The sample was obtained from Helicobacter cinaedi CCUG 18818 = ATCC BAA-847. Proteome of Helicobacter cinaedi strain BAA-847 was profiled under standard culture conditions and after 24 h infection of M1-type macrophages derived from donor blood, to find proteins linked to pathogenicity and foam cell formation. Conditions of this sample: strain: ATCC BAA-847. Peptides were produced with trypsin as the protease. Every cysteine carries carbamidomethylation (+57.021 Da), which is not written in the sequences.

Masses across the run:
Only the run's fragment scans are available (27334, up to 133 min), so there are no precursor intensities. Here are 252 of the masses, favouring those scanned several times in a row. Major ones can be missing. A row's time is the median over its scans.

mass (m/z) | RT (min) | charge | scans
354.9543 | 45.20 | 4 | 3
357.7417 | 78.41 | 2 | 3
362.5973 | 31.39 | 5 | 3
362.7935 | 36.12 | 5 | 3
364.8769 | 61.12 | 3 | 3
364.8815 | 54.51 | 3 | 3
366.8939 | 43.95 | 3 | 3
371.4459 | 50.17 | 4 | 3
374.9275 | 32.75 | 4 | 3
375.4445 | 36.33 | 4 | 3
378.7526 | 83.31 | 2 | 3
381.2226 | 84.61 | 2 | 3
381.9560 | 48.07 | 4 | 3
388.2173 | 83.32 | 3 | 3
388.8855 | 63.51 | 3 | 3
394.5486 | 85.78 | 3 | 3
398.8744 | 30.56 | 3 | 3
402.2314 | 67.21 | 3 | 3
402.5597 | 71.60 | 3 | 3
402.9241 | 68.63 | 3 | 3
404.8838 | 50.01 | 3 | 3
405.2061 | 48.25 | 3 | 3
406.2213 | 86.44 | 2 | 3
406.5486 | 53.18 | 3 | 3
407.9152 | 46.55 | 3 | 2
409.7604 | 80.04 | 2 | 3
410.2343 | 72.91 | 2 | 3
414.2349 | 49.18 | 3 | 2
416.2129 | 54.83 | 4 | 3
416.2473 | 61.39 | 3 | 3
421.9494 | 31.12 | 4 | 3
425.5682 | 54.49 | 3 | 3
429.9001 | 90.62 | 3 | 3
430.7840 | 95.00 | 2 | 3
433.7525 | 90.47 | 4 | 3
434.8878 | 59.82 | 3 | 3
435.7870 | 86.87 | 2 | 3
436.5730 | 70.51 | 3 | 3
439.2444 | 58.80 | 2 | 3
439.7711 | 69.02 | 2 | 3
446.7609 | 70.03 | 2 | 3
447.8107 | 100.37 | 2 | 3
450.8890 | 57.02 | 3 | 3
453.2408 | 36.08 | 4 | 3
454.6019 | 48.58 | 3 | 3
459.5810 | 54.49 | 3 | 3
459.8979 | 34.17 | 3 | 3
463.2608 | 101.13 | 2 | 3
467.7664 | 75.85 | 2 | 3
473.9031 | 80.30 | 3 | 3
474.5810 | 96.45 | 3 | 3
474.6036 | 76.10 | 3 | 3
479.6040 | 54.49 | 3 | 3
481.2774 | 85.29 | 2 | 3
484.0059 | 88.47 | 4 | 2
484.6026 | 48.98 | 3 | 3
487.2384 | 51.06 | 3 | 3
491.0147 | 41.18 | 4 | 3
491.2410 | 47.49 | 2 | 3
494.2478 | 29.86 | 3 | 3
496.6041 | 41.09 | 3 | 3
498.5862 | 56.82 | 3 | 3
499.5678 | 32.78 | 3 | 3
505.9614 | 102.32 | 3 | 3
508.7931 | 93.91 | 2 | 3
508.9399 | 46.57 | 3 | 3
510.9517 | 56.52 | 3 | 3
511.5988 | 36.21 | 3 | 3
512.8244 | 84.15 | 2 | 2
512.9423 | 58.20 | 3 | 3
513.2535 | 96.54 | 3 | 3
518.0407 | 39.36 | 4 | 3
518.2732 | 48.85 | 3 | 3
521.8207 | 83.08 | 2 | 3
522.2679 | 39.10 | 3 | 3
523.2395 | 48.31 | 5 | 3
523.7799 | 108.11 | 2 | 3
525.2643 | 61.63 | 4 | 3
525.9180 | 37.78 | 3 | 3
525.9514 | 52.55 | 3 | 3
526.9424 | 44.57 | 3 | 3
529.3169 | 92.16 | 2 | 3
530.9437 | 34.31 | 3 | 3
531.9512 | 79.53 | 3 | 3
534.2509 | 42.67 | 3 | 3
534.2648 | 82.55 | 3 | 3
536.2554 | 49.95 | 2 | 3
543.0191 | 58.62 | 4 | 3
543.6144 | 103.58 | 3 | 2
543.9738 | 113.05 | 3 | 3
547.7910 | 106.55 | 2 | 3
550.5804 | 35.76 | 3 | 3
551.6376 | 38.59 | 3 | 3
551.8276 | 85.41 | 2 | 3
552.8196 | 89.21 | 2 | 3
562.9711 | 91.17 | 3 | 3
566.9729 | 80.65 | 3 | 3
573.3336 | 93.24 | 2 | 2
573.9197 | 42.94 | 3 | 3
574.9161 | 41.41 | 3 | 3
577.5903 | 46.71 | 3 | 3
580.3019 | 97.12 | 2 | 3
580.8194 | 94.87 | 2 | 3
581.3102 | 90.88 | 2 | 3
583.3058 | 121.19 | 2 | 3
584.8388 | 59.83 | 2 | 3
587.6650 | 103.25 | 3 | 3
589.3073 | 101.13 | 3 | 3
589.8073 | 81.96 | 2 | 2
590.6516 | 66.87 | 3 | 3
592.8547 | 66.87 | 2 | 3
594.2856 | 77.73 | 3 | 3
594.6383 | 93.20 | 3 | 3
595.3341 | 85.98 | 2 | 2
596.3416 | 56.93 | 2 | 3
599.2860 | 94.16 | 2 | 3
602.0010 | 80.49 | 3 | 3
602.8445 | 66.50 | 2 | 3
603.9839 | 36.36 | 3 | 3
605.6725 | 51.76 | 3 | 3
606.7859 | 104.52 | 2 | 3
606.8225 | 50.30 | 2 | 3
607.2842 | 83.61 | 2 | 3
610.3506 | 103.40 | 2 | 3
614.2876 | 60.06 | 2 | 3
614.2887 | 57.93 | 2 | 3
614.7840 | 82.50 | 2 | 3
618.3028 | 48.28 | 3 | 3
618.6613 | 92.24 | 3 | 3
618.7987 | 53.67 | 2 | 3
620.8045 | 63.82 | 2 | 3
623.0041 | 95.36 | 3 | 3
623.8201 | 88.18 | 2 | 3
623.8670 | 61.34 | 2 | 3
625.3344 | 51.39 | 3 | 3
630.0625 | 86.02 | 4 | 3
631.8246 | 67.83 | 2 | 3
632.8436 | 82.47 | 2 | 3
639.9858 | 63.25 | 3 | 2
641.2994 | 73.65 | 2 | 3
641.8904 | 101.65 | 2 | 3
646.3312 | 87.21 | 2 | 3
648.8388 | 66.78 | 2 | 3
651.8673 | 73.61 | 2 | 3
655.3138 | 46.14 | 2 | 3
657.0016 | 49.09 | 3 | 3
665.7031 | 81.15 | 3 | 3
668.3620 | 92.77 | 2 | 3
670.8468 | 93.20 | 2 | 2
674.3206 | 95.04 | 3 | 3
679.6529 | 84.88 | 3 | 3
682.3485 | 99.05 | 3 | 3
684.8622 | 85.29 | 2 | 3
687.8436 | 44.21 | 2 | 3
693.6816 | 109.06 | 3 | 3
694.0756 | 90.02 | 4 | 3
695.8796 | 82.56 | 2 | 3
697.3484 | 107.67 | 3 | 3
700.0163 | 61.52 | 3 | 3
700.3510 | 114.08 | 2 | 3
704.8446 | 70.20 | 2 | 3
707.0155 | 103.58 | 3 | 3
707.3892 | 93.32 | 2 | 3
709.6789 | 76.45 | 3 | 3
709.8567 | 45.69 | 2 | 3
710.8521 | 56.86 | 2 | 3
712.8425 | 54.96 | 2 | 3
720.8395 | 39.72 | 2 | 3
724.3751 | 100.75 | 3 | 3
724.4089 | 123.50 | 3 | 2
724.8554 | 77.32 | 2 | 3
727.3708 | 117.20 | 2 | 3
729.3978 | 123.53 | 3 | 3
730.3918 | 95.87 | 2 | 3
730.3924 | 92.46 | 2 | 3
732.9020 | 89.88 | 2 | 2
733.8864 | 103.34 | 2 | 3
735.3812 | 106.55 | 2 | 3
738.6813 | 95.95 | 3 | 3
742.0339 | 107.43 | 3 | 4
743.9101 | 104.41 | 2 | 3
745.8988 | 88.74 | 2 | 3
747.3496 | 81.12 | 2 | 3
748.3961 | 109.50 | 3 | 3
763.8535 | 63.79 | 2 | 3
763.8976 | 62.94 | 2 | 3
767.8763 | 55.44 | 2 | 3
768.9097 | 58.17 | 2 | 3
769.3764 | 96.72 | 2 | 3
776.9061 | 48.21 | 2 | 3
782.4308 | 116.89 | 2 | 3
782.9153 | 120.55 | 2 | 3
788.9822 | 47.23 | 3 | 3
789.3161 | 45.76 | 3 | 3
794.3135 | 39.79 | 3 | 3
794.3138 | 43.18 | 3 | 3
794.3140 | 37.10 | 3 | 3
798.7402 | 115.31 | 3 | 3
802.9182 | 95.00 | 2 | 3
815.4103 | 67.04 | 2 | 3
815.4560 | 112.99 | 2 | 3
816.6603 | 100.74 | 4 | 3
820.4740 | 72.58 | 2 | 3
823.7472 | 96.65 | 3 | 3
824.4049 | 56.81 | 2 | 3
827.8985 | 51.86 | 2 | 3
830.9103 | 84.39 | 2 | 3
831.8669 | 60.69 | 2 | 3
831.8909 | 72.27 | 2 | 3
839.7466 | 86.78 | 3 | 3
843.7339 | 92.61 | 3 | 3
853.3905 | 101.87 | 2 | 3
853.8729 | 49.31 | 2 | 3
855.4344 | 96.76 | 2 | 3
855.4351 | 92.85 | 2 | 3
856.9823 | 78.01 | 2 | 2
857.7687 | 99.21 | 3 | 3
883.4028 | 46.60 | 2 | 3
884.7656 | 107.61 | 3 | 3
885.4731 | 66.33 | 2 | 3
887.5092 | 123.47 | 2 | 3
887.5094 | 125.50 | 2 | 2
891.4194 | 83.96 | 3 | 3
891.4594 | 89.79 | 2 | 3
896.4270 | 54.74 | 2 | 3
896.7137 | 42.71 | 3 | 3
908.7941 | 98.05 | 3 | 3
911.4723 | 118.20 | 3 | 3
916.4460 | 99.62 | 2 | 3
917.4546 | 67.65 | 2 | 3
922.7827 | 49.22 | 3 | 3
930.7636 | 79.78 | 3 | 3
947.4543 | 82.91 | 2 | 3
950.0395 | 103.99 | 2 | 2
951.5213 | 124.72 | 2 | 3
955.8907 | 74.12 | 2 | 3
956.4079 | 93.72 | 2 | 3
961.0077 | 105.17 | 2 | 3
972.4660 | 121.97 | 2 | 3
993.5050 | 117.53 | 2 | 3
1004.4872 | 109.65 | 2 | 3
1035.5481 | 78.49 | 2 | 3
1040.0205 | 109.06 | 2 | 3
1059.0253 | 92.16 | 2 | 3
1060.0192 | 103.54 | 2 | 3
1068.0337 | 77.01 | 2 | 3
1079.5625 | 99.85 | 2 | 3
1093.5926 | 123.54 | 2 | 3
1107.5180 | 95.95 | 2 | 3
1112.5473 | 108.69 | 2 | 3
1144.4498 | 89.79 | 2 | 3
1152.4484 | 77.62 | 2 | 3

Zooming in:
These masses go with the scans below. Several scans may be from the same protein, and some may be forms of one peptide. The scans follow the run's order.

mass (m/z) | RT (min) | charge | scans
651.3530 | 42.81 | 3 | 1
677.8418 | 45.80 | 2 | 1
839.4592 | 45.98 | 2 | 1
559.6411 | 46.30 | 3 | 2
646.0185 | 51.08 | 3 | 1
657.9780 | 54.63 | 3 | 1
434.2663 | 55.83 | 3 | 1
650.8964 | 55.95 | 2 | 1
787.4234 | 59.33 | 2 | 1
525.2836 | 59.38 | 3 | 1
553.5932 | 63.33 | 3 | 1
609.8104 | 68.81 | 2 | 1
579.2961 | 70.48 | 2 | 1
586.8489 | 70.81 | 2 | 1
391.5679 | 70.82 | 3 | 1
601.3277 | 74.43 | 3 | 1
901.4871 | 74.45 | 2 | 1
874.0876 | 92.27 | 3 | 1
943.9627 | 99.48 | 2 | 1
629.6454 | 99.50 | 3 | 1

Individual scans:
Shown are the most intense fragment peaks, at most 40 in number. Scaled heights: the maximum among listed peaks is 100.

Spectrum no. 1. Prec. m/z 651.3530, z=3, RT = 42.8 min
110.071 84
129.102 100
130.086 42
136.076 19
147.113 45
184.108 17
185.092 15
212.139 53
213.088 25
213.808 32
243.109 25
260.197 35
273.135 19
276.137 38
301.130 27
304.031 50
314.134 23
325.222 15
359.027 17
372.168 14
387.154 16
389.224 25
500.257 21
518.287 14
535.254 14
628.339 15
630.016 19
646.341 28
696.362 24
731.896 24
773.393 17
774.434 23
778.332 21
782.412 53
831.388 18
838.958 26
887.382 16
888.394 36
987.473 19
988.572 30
Rank 1: M(ox)KITASTSQTLKQEELK (confidence 99%)
Fragment matches: 147.11 y1, 260.20 y2, 518.29 y4, 646.34 y5, 774.43 y6, 988.57 y8, 696.36 y12(2+), 731.90 y13(2+), 838.96 y15(2+), 276.14 b2, 389.22 b3, 782.41 b14(2+), 129.10 y1-H2O, 130.09 y1-NH3, 628.34 y5-H2O, 212.14 b2-CH4SO, 325.22 b3-CH4SO, 773.39 b14-H2O(2+), 630.02 prec-CH4SO(3+), 387.15 int(QEE)

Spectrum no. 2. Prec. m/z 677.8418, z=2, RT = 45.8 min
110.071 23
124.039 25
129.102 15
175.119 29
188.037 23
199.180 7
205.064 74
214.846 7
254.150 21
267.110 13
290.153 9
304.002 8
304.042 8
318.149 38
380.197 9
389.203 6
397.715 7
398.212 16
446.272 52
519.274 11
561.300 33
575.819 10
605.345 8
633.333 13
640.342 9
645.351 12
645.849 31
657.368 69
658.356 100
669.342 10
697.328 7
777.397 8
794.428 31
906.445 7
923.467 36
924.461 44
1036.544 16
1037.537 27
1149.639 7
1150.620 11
Rank 1: unidentified

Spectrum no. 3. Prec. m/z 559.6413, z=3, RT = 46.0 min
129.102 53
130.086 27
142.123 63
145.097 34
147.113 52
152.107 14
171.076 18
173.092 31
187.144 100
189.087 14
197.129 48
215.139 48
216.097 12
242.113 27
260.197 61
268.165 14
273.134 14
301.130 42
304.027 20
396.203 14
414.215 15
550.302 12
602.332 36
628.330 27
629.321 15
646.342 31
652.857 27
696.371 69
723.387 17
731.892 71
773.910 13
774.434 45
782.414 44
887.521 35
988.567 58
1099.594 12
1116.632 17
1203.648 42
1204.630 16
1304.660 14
Compared with scan 1, the neutral mass is about 275.14 Da lighter. Shared peaks include that scan's y1, y2, y5, y6, y8, y12(2+) and y13(2+).
Rank 1: ITASTSQTLKQEELK (confidence 99%)
Fragment matches: 147.11 y1, 260.20 y2, 646.34 y5, 774.43 y6, 887.52 y7, 988.57 y8, 1116.63 y9, 1203.65 y10, 602.33 y10(2+), 652.86 y11(2+), 696.37 y12(2+), 731.89 y13(2+), 782.41 y14(2+), 215.14 b2, 129.10 y1-H2O, 130.09 y1-NH3, 628.33 y5-H2O, 1099.59 y9-NH3, 550.30 y9-NH3(2+), 197.13 b2-H2O, 268.17 b3-H2O, 187.14 a2, 145.10 int(TA-CO), 171.08 int(ST-H2O), 173.09 int(TA), 189.09 int(ST), 216.10 int(SQ)

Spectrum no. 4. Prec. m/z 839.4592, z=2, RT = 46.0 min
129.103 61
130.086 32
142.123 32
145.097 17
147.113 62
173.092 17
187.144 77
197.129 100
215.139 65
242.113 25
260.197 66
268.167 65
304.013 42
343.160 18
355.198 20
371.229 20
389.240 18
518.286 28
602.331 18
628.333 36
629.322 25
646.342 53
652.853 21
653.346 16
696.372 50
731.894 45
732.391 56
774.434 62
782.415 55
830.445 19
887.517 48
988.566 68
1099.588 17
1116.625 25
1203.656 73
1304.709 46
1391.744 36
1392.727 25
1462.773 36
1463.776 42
Rank 1: ITASTSQTLKQEELK isolated at M+1 (confidence 99%)
Fragment matches: 147.11 y1, 260.20 y2, 389.24 y3, 518.29 y4, 646.34 y5, 774.43 y6, 887.52 y7, 988.57 y8, 1116.63 y9, 1203.66 y10, 602.33 y10(2+), 1304.71 y11, 652.85 y11(2+), 1391.74 y12, 696.37 y12(2+), 1462.77 y13, 731.89 y13(2+), 782.42 y14(2+), 215.14 b2, 129.10 y1-H2O, 130.09 y1-NH3, 371.23 y3-H2O, 628.33 y5-H2O, 1099.59 y9-NH3, 197.13 b2-H2O, 268.17 b3-H2O, 355.20 b4-H2O, 187.14 a2, 830.45 prec-NH3(2+), 145.10 int(TA-CO), 173.09 int(TA), 732.39 y13(2+) iso1, 1463.78 y13 iso1

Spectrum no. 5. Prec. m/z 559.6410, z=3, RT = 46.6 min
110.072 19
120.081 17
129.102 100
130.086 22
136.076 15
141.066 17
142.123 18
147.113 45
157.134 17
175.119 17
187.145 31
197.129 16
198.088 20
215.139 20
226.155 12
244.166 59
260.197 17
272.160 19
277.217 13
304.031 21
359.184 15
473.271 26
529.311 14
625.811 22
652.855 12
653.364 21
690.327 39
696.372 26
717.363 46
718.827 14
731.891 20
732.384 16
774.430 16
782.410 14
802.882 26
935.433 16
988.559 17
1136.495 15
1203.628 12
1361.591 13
The same precursor as scan 3. Recurring here: that scan's y1, y2, y6, y8, y11(2+), y12(2+), y13(2+) and y14(2+).
Rank 1: ITASTSQTLKQEELK (confidence 99%)
Fragment matches: 147.11 y1, 260.20 y2, 774.43 y6, 988.56 y8, 652.86 y11(2+), 696.37 y12(2+), 731.89 y13(2+), 782.41 y14(2+), 215.14 b2, 129.10 y1-H2O, 130.09 y1-NH3, 197.13 b2-H2O, 187.15 a2

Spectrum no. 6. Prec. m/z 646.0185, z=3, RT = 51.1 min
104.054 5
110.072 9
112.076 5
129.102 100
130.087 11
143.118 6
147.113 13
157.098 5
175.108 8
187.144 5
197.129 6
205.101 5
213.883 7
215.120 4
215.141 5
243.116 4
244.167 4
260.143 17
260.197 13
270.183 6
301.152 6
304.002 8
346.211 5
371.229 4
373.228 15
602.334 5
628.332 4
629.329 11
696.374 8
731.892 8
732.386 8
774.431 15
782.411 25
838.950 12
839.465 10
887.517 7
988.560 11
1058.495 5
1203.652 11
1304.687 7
Relative to scan 1, the neutral mass is about 16.00 Da lighter. Shared peaks include that scan's y1, y2, y6, y8, y12(2+), y13(2+) and y15(2+). Moved by the same mass: scan 1's b3 to 373.23.
Rank 1: MKITASTSQTLKQEELK (confidence 99%)
Fragment matches: 147.11 y1, 260.20 y2, 774.43 y6, 887.52 y7, 988.56 y8, 1203.65 y10, 602.33 y10(2+), 1304.69 y11, 696.37 y12(2+), 731.89 y13(2+), 782.41 y14(2+), 838.95 y15(2+), 260.14 b2, 373.23 b3, 129.10 y1-H2O, 130.09 y1-NH3, 371.23 y3-H2O, 628.33 y5-H2O, 243.12 b2-NH3, 187.14 int(IT-CO), 197.13 int(IT-H2O), 215.14 int(IT), 104.05 immonium M

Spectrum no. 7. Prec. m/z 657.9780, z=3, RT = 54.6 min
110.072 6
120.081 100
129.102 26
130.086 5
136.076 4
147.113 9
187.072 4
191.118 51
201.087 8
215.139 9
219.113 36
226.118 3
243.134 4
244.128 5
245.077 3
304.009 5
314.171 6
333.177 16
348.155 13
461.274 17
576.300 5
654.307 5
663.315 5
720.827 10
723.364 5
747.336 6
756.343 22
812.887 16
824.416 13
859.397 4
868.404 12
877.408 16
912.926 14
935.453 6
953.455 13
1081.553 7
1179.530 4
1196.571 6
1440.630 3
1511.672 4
Rank 1: FAELADEDKETFDKGEK (confidence 99%)
Fragment matches: 147.11 y1, 333.18 y3, 461.27 y4, 576.30 y5, 723.36 y6, 824.42 y7, 953.46 y8, 1081.55 y9, 1196.57 y10, 663.32 y11(2+), 720.83 y12(2+), 812.89 y14(2+), 877.41 y15(2+), 912.93 y16(2+), 219.11 b2, 348.16 b3, 129.10 y1-H2O, 130.09 y1-NH3, 935.45 y8-H2O, 654.31 y11-H2O(2+), 868.40 y15-H2O(2+), 191.12 a2, 187.07 int(AD), 201.09 int(AE), 215.14 int(EL-CO), 243.13 int(EL), 244.13 int(DK), 245.08 int(DE), 314.17 int(AEL), 120.08 immonium F

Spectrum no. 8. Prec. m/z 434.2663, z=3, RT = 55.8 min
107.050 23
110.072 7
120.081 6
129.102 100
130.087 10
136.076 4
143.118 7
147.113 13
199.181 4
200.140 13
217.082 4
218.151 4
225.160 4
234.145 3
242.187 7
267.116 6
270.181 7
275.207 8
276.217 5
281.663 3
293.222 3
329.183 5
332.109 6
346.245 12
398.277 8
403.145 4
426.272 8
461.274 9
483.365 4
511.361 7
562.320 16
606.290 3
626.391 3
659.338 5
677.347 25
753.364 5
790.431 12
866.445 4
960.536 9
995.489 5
Rank 1: LKVGLLDTDAKK (confidence 99%)
Fragment matches: 147.11 y1, 275.21 y2, 346.25 y3, 461.27 y4, 562.32 y5, 281.66 y5(2+), 677.35 y6, 790.43 y7, 960.54 y9, 242.19 b2, 398.28 b4, 511.36 b5, 129.10 y1-H2O, 130.09 y1-NH3, 659.34 y6-H2O, 225.16 b2-NH3, 483.37 a5, 270.18 int(VGL), 332.11 int(DTD), 403.15 int(DTDA)

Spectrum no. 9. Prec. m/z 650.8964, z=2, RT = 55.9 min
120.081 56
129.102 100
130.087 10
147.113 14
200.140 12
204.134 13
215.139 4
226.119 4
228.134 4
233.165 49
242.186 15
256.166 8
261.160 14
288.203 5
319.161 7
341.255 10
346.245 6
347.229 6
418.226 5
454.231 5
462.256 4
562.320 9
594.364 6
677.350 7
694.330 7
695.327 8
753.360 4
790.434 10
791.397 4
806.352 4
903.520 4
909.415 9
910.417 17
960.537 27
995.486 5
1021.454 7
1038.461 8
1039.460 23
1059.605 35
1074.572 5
Same neutral mass as scan 8, in a different charge state and at about the same time. Recurring here: that scan's b2, y1, y3, y5, y6, y7 and y9.
Rank 1: LKVGLLDTDAKK (confidence 99%)
Fragment matches: 147.11 y1, 346.25 y3, 562.32 y5, 677.35 y6, 790.43 y7, 903.52 y8, 960.54 y9, 1059.61 y10, 242.19 b2, 341.26 b3, 129.10 y1-H2O, 130.09 y1-NH3

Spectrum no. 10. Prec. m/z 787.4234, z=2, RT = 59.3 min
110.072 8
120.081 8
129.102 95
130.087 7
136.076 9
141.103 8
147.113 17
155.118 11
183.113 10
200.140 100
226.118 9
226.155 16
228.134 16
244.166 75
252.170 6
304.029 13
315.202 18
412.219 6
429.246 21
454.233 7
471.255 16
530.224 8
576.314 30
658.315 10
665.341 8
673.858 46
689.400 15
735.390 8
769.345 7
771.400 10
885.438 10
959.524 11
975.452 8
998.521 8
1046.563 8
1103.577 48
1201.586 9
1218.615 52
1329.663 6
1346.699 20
Rank 1: NIKDGSGNVIFNAPK (confidence 99%)
Fragment matches: 147.11 y1, 244.17 y2, 315.20 y3, 429.25 y4, 576.31 y5, 689.40 y6, 959.52 y9, 1046.56 y10, 1103.58 y11, 1218.62 y12, 1346.70 y13, 673.86 y13(2+), 228.13 b2, 471.26 b4, 885.44 b9, 998.52 b10, 129.10 y1-H2O, 130.09 y1-NH3, 226.16 y2-H2O, 412.22 y4-NH3, 1201.59 y12-NH3, 1329.66 y13-NH3, 665.34 y13-NH3(2+), 454.23 b4-NH3, 769.35 b8-NH3, 200.14 a2, 120.08 immonium F

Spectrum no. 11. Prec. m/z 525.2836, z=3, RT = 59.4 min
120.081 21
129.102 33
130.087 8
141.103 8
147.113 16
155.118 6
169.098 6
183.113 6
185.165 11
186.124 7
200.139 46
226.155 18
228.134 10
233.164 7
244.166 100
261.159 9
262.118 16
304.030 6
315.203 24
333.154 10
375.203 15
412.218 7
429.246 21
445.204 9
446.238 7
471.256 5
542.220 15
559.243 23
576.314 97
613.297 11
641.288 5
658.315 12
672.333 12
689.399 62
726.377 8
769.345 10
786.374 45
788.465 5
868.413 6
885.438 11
Same neutral mass as scan 10, at another charge and at about the same time. The peaks in common include that scan's b4, b9, y1, y2, y3, y4, y5 and y6.
Rank 1: NIKDGSGNVIFNAPK (confidence 99%)
Fragment matches: 147.11 y1, 244.17 y2, 315.20 y3, 429.25 y4, 576.31 y5, 689.40 y6, 788.47 y7, 228.13 b2, 471.26 b4, 672.33 b7, 786.37 b8, 885.44 b9, 129.10 y1-H2O, 130.09 y1-NH3, 226.16 y2-H2O, 412.22 y4-NH3, 769.35 b8-NH3, 868.41 b9-NH3, 200.14 a2, 141.10 int(AP-CO), 169.10 int(AP), 233.16 int(IF-CO), 261.16 int(IF), 262.12 int(FN), 333.15 int(FNA), 375.20 int(IFN), 446.24 int(IFNA), 120.08 immonium F

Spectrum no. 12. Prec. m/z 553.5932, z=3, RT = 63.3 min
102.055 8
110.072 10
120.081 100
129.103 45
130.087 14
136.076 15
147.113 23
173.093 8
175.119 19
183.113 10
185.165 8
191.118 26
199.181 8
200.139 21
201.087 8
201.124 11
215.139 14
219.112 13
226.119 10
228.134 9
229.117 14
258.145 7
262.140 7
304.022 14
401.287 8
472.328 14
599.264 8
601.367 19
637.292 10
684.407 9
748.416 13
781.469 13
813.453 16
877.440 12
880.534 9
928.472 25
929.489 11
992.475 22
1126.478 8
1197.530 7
Rank 1: FAELADEDKETFDK isolated at M+1 (confidence 90%)
Fragment matches: 147.11 y1, 262.14 y2, 1126.48 y9, 1197.53 y10, 599.26 y10(2+), 219.11 b2, 129.10 y1-H2O, 130.09 y1-NH3, 191.12 a2, 102.06 immonium E, 120.08 immonium F

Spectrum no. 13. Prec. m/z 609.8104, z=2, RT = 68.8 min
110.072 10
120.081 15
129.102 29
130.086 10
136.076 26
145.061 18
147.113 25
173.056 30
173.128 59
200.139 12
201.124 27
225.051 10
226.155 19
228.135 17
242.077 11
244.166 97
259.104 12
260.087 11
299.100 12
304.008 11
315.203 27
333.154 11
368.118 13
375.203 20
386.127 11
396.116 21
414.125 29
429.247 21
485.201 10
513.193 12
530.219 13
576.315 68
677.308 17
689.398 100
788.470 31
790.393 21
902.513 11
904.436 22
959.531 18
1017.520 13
Against scan 11, the neutral mass is about 355.22 Da lighter. The peaks in common include that scan's y1, y2, y3, y4, y5, y6 and y7. Moved by the same mass: scan 11's b9 to 530.22 (b6 here).
Rank 1: DGSGNVIFNAPK (confidence 99%)
Fragment matches: 147.11 y1, 244.17 y2, 315.20 y3, 429.25 y4, 576.32 y5, 689.40 y6, 788.47 y7, 902.51 y8, 959.53 y9, 173.06 b2, 260.09 b3, 530.22 b6, 129.10 y1-H2O, 130.09 y1-NH3, 226.16 y2-H2O, 242.08 b3-H2O, 299.10 b4-H2O, 414.13 b5-NH3, 513.19 b6-NH3, 145.06 a2, 259.10 int(SGN), 333.15 int(FNA), 375.20 int(IFN), 120.08 immonium F
Looks chimeric with: SLLNINDEATK (2+, m/z 609.32): 201.12 b2, 677.31 y6, 790.39 y7, 904.44 y8, 1017.52 y9

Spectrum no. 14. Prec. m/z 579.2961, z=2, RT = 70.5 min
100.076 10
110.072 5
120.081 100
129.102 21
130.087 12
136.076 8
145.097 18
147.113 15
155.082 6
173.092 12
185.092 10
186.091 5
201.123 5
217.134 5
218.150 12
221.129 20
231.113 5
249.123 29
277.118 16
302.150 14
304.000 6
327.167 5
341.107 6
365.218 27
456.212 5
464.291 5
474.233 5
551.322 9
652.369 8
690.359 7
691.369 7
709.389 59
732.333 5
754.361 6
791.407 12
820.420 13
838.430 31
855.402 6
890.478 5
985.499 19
Rank 1: ATFEGTSVFAK (confidence 99%)
Fragment matches: 147.11 y1, 218.15 y2, 365.22 y3, 464.29 y4, 551.32 y5, 652.37 y6, 709.39 y7, 838.43 y8, 985.50 y9, 173.09 b2, 129.10 y1-H2O, 130.09 y1-NH3, 201.12 y2-NH3, 820.42 y8-H2O, 155.08 b2-H2O, 302.15 b3-H2O, 145.10 a2, 221.13 int(TF-CO), 231.11 int(TF-H2O), 249.12 int(TF), 277.12 int(FE), 120.08 immonium F

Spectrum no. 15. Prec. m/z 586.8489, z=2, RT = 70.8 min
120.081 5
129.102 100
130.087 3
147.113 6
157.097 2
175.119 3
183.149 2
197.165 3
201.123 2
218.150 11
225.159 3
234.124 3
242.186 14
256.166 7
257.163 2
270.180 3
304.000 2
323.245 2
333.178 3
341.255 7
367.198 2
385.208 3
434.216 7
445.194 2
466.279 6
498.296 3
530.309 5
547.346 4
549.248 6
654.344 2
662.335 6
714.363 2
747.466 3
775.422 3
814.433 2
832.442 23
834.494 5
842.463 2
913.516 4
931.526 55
Relative to scan 8, the neutral mass is about 128.09 Da lighter. Recurring here: scan 8's b2 and y1. Moved by the same mass: that scan's y3 to 218.15 (y2 here), y4 to 333.18 (y3 here), y6 to 549.25 (y5 here), y7 to 662.34 (y6 here), y9 to 832.44 (y8 here).
Rank 1: LKVGLLDTDAK (confidence 99%)
Fragment matches: 147.11 y1, 218.15 y2, 333.18 y3, 549.25 y5, 662.34 y6, 775.42 y7, 832.44 y8, 530.31 y10(2+), 242.19 b2, 341.26 b3, 129.10 y1-H2O, 130.09 y1-NH3, 201.12 y2-NH3, 814.43 y8-H2O, 225.16 b2-NH3, 323.25 b3-H2O, 157.10 int(VG), 270.18 int(VGL), 445.19 int(LDTD)

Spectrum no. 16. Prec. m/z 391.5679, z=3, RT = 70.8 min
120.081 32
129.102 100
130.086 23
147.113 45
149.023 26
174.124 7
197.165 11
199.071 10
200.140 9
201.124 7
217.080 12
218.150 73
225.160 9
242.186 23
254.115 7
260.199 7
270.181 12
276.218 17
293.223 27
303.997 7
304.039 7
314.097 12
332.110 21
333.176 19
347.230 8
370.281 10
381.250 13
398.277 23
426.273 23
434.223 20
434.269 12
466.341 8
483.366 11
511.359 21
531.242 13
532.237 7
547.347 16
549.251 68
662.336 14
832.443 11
Same neutral mass as scan 15, in a different charge state and at about the same time. Recurring here: that scan's b2, y1, y2, y3, y5, y6 and y8.
Rank 1: LKVGLLDTDAK (confidence 99%)
Fragment matches: 147.11 y1, 218.15 y2, 333.18 y3, 434.22 y4, 549.25 y5, 662.34 y6, 832.44 y8, 242.19 b2, 398.28 b4, 511.36 b5, 129.10 y1-H2O, 130.09 y1-NH3, 200.14 y2-H2O, 201.12 y2-NH3, 531.24 y5-H2O, 225.16 b2-NH3, 381.25 b4-NH3, 370.28 a4, 483.37 a5, 199.07 int(DT-H2O), 217.08 int(DT), 270.18 int(VGL), 314.10 int(DTD-H2O), 332.11 int(DTD)

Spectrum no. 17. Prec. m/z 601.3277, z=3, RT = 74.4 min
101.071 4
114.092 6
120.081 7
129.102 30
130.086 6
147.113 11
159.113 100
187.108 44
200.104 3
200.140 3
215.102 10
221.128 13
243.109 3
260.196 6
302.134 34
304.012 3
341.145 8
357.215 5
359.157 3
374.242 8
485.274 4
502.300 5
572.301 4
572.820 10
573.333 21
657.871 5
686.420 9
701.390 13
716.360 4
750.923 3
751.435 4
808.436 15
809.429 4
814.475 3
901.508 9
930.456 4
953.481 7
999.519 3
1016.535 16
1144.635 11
Rank 1: SVDVSGIKDSQLAQNLK (confidence 99%)
Fragment matches: 147.11 y1, 260.20 y2, 374.24 y3, 502.30 y4, 573.33 y5, 686.42 y6, 814.48 y7, 901.51 y8, 1016.54 y9, 1144.64 y10, 572.82 y10(2+), 657.87 y12(2+), 701.39 y13(2+), 750.92 y14(2+), 808.44 y15(2+), 187.11 b2, 302.13 b3, 129.10 y1-H2O, 130.09 y1-NH3, 357.22 y3-NH3, 485.27 y4-NH3, 999.52 y9-NH3, 159.11 a2, 200.10 int(AQ), 215.10 int(VD), 243.11 int(QN), 359.16 int(DVSG), 101.07 immonium Q

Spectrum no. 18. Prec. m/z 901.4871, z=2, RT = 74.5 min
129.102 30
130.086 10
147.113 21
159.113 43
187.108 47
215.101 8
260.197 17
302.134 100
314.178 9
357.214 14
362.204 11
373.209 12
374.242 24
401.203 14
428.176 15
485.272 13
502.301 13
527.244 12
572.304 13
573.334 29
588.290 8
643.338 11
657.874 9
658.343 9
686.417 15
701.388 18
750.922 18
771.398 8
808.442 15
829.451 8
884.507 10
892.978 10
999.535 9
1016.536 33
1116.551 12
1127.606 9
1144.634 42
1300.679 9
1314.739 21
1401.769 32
Same neutral mass as scan 17, in a different charge state and at about the same time. The peaks in common include scan 17's y5, y6, y9, y10, y12(2+), y13(2+), y14(2+) and y15(2+).
Rank 1: SVDVSGIKDSQLAQNLK (confidence 99%)
Fragment matches: 147.11 y1, 260.20 y2, 374.24 y3, 502.30 y4, 573.33 y5, 686.42 y6, 1016.54 y9, 1144.63 y10, 1314.74 y12, 657.87 y12(2+), 1401.77 y13, 701.39 y13(2+), 750.92 y14(2+), 808.44 y15(2+), 187.11 b2, 302.13 b3, 401.20 b4, 658.34 b7, 1116.55 b11, 1300.68 b13, 129.10 y1-H2O, 130.09 y1-NH3, 357.21 y3-NH3, 485.27 y4-NH3, 1127.61 y10-NH3, 527.24 b6-H2O, 159.11 a2, 373.21 a4, 892.98 prec-NH3(2+), 215.10 int(VD)

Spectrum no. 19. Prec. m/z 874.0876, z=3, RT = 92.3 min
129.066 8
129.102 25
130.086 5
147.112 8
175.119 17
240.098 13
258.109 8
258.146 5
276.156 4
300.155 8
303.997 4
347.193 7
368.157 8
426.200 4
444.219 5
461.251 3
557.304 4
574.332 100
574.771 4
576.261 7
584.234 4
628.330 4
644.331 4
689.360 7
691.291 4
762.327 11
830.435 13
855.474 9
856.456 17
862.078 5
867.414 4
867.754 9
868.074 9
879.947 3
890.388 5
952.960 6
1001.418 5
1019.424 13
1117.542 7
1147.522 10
Rank 1: EQQSEIKDAIDTLKEQADNDAEK isolated at M+2 (confidence 90%)
Fragment matches: 147.11 y1, 276.16 y2, 347.19 y3, 576.26 y5, 691.29 y6, 762.33 y7, 890.39 y8, 1019.42 y9, 1147.52 y10, 258.11 b2, 129.10 y1-H2O, 130.09 y1-NH3, 258.15 y2-H2O, 1001.42 y9-H2O, 240.10 b2-H2O, 368.16 b3-H2O, 584.23 b5-H2O, 867.41 prec-H2O(3+), 300.16 int(DAI), 867.75 prec-H2O(3+) iso1

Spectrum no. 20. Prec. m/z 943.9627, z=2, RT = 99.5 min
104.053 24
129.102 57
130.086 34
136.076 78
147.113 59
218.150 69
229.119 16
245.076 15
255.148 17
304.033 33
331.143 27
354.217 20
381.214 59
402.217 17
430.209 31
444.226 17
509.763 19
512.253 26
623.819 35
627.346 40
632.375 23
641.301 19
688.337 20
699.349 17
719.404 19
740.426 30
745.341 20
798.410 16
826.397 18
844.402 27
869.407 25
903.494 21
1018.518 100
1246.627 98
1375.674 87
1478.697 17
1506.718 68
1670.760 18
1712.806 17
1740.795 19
Rank 1: ILREDIYDLDEMYAK (confidence 99%)
Fragment matches: 147.11 y1, 218.15 y2, 381.21 y3, 512.25 y4, 641.30 y5, 869.41 y7, 627.35 b5, 740.43 b6, 903.49 b7, 1018.52 b8, 509.76 b8(2+), 1246.63 b10, 623.82 b10(2+), 1375.67 b11, 688.34 b11(2+), 1506.72 b12, 129.10 y1-H2O, 130.09 y1-NH3, 745.34 b12-NH3(2+), 229.12 int(DI), 245.08 int(ED), 104.05 immonium M, 136.08 immonium Y

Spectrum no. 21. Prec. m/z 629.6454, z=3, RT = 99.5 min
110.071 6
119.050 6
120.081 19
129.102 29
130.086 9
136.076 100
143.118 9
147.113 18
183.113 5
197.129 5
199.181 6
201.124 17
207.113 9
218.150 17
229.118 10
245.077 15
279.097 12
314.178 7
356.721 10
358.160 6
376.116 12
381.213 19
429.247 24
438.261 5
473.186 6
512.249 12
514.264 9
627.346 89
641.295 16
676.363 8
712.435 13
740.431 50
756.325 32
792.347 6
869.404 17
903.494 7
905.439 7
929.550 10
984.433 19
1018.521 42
The same neutral mass as scan 20, at another charge and at about the same time. Recurring here: scan 20's b7, b8, y1, y2, y3, y4, y5 and y7.
Rank 1: ILREDIYDLDEMYAK (confidence 99%)
Fragment matches: 147.11 y1, 218.15 y2, 381.21 y3, 512.25 y4, 641.30 y5, 756.33 y6, 869.40 y7, 984.43 y8, 627.35 b5, 314.18 b5(2+), 740.43 b6, 903.49 b7, 1018.52 b8, 129.10 y1-H2O, 130.09 y1-NH3, 201.12 y2-NH3, 199.18 a2, 712.44 a6, 229.12 int(DI), 245.08 int(ED), 279.10 int(YD), 358.16 int(EDI), 376.12 int(DEM), 473.19 int(DLDE), 514.26 int(LRED), 136.08 immonium Y

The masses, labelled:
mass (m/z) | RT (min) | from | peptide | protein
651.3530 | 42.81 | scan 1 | M(ox)KITASTSQTLKQEELK | Uncharacterized protein (A0AAI8QGT0)
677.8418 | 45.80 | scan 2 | no label | -
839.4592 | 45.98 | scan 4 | ITASTSQTLKQEELK isolated at M+1 | Uncharacterized protein (A0AAI8QGT0)
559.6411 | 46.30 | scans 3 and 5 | ITASTSQTLKQEELK | Uncharacterized protein (A0AAI8QGT0)
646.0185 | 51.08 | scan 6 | MKITASTSQTLKQEELK | Uncharacterized protein (A0AAI8QGT0)
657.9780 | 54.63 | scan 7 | FAELADEDKETFDKGEK | Uncharacterized protein (A0AAI8QGT0)
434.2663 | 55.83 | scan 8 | LKVGLLDTDAKK | Uncharacterized protein (A0AAI8QGT0)
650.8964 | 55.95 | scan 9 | LKVGLLDTDAKK | Uncharacterized protein (A0AAI8QGT0)
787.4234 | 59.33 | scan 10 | NIKDGSGNVIFNAPK | Uncharacterized protein (A0AAI8QGT0)
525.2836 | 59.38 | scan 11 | NIKDGSGNVIFNAPK | Uncharacterized protein (A0AAI8QGT0)
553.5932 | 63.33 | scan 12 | FAELADEDKETFDK isolated at M+1 | Uncharacterized protein (A0AAI8QGT0)
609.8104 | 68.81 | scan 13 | DGSGNVIFNAPK | Uncharacterized protein (A0AAI8QGT0)
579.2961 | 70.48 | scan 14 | ATFEGTSVFAK | Uncharacterized protein (A0AAI8QGT0)
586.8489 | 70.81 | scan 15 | LKVGLLDTDAK | Uncharacterized protein (A0AAI8QGT0)
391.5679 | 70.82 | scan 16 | LKVGLLDTDAK | Uncharacterized protein (A0AAI8QGT0)
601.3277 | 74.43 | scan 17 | SVDVSGIKDSQLAQNLK | Uncharacterized protein (A0AAI8QGT0)
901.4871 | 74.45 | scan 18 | SVDVSGIKDSQLAQNLK | Uncharacterized protein (A0AAI8QGT0)
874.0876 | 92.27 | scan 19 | EQQSEIKDAIDTLKEQADNDAEK isolated at M+2 | Uncharacterized protein (A0AAI8QGT0)
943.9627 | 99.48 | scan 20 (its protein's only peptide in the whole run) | ILREDIYDLDEMYAK | Cpp29 (A0AAI8QHD4) (rests on one peptide)
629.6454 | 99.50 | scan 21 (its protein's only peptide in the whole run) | ILREDIYDLDEMYAK | Cpp29 (A0AAI8QHD4) (rests on one peptide)

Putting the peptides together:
- Scans 1, 3, 4, 5, 6, 7, 8, 9, 10, 11, 12, 13, 14, 15, 16, 17, 18 and 19: 11 peptides of Uncharacterized protein (HCBAA847_1761, A0AAI8QGT0). These scans cover residues 1-17, 41-57, 83-99, 120-157 and 164-186 of its 234 residues.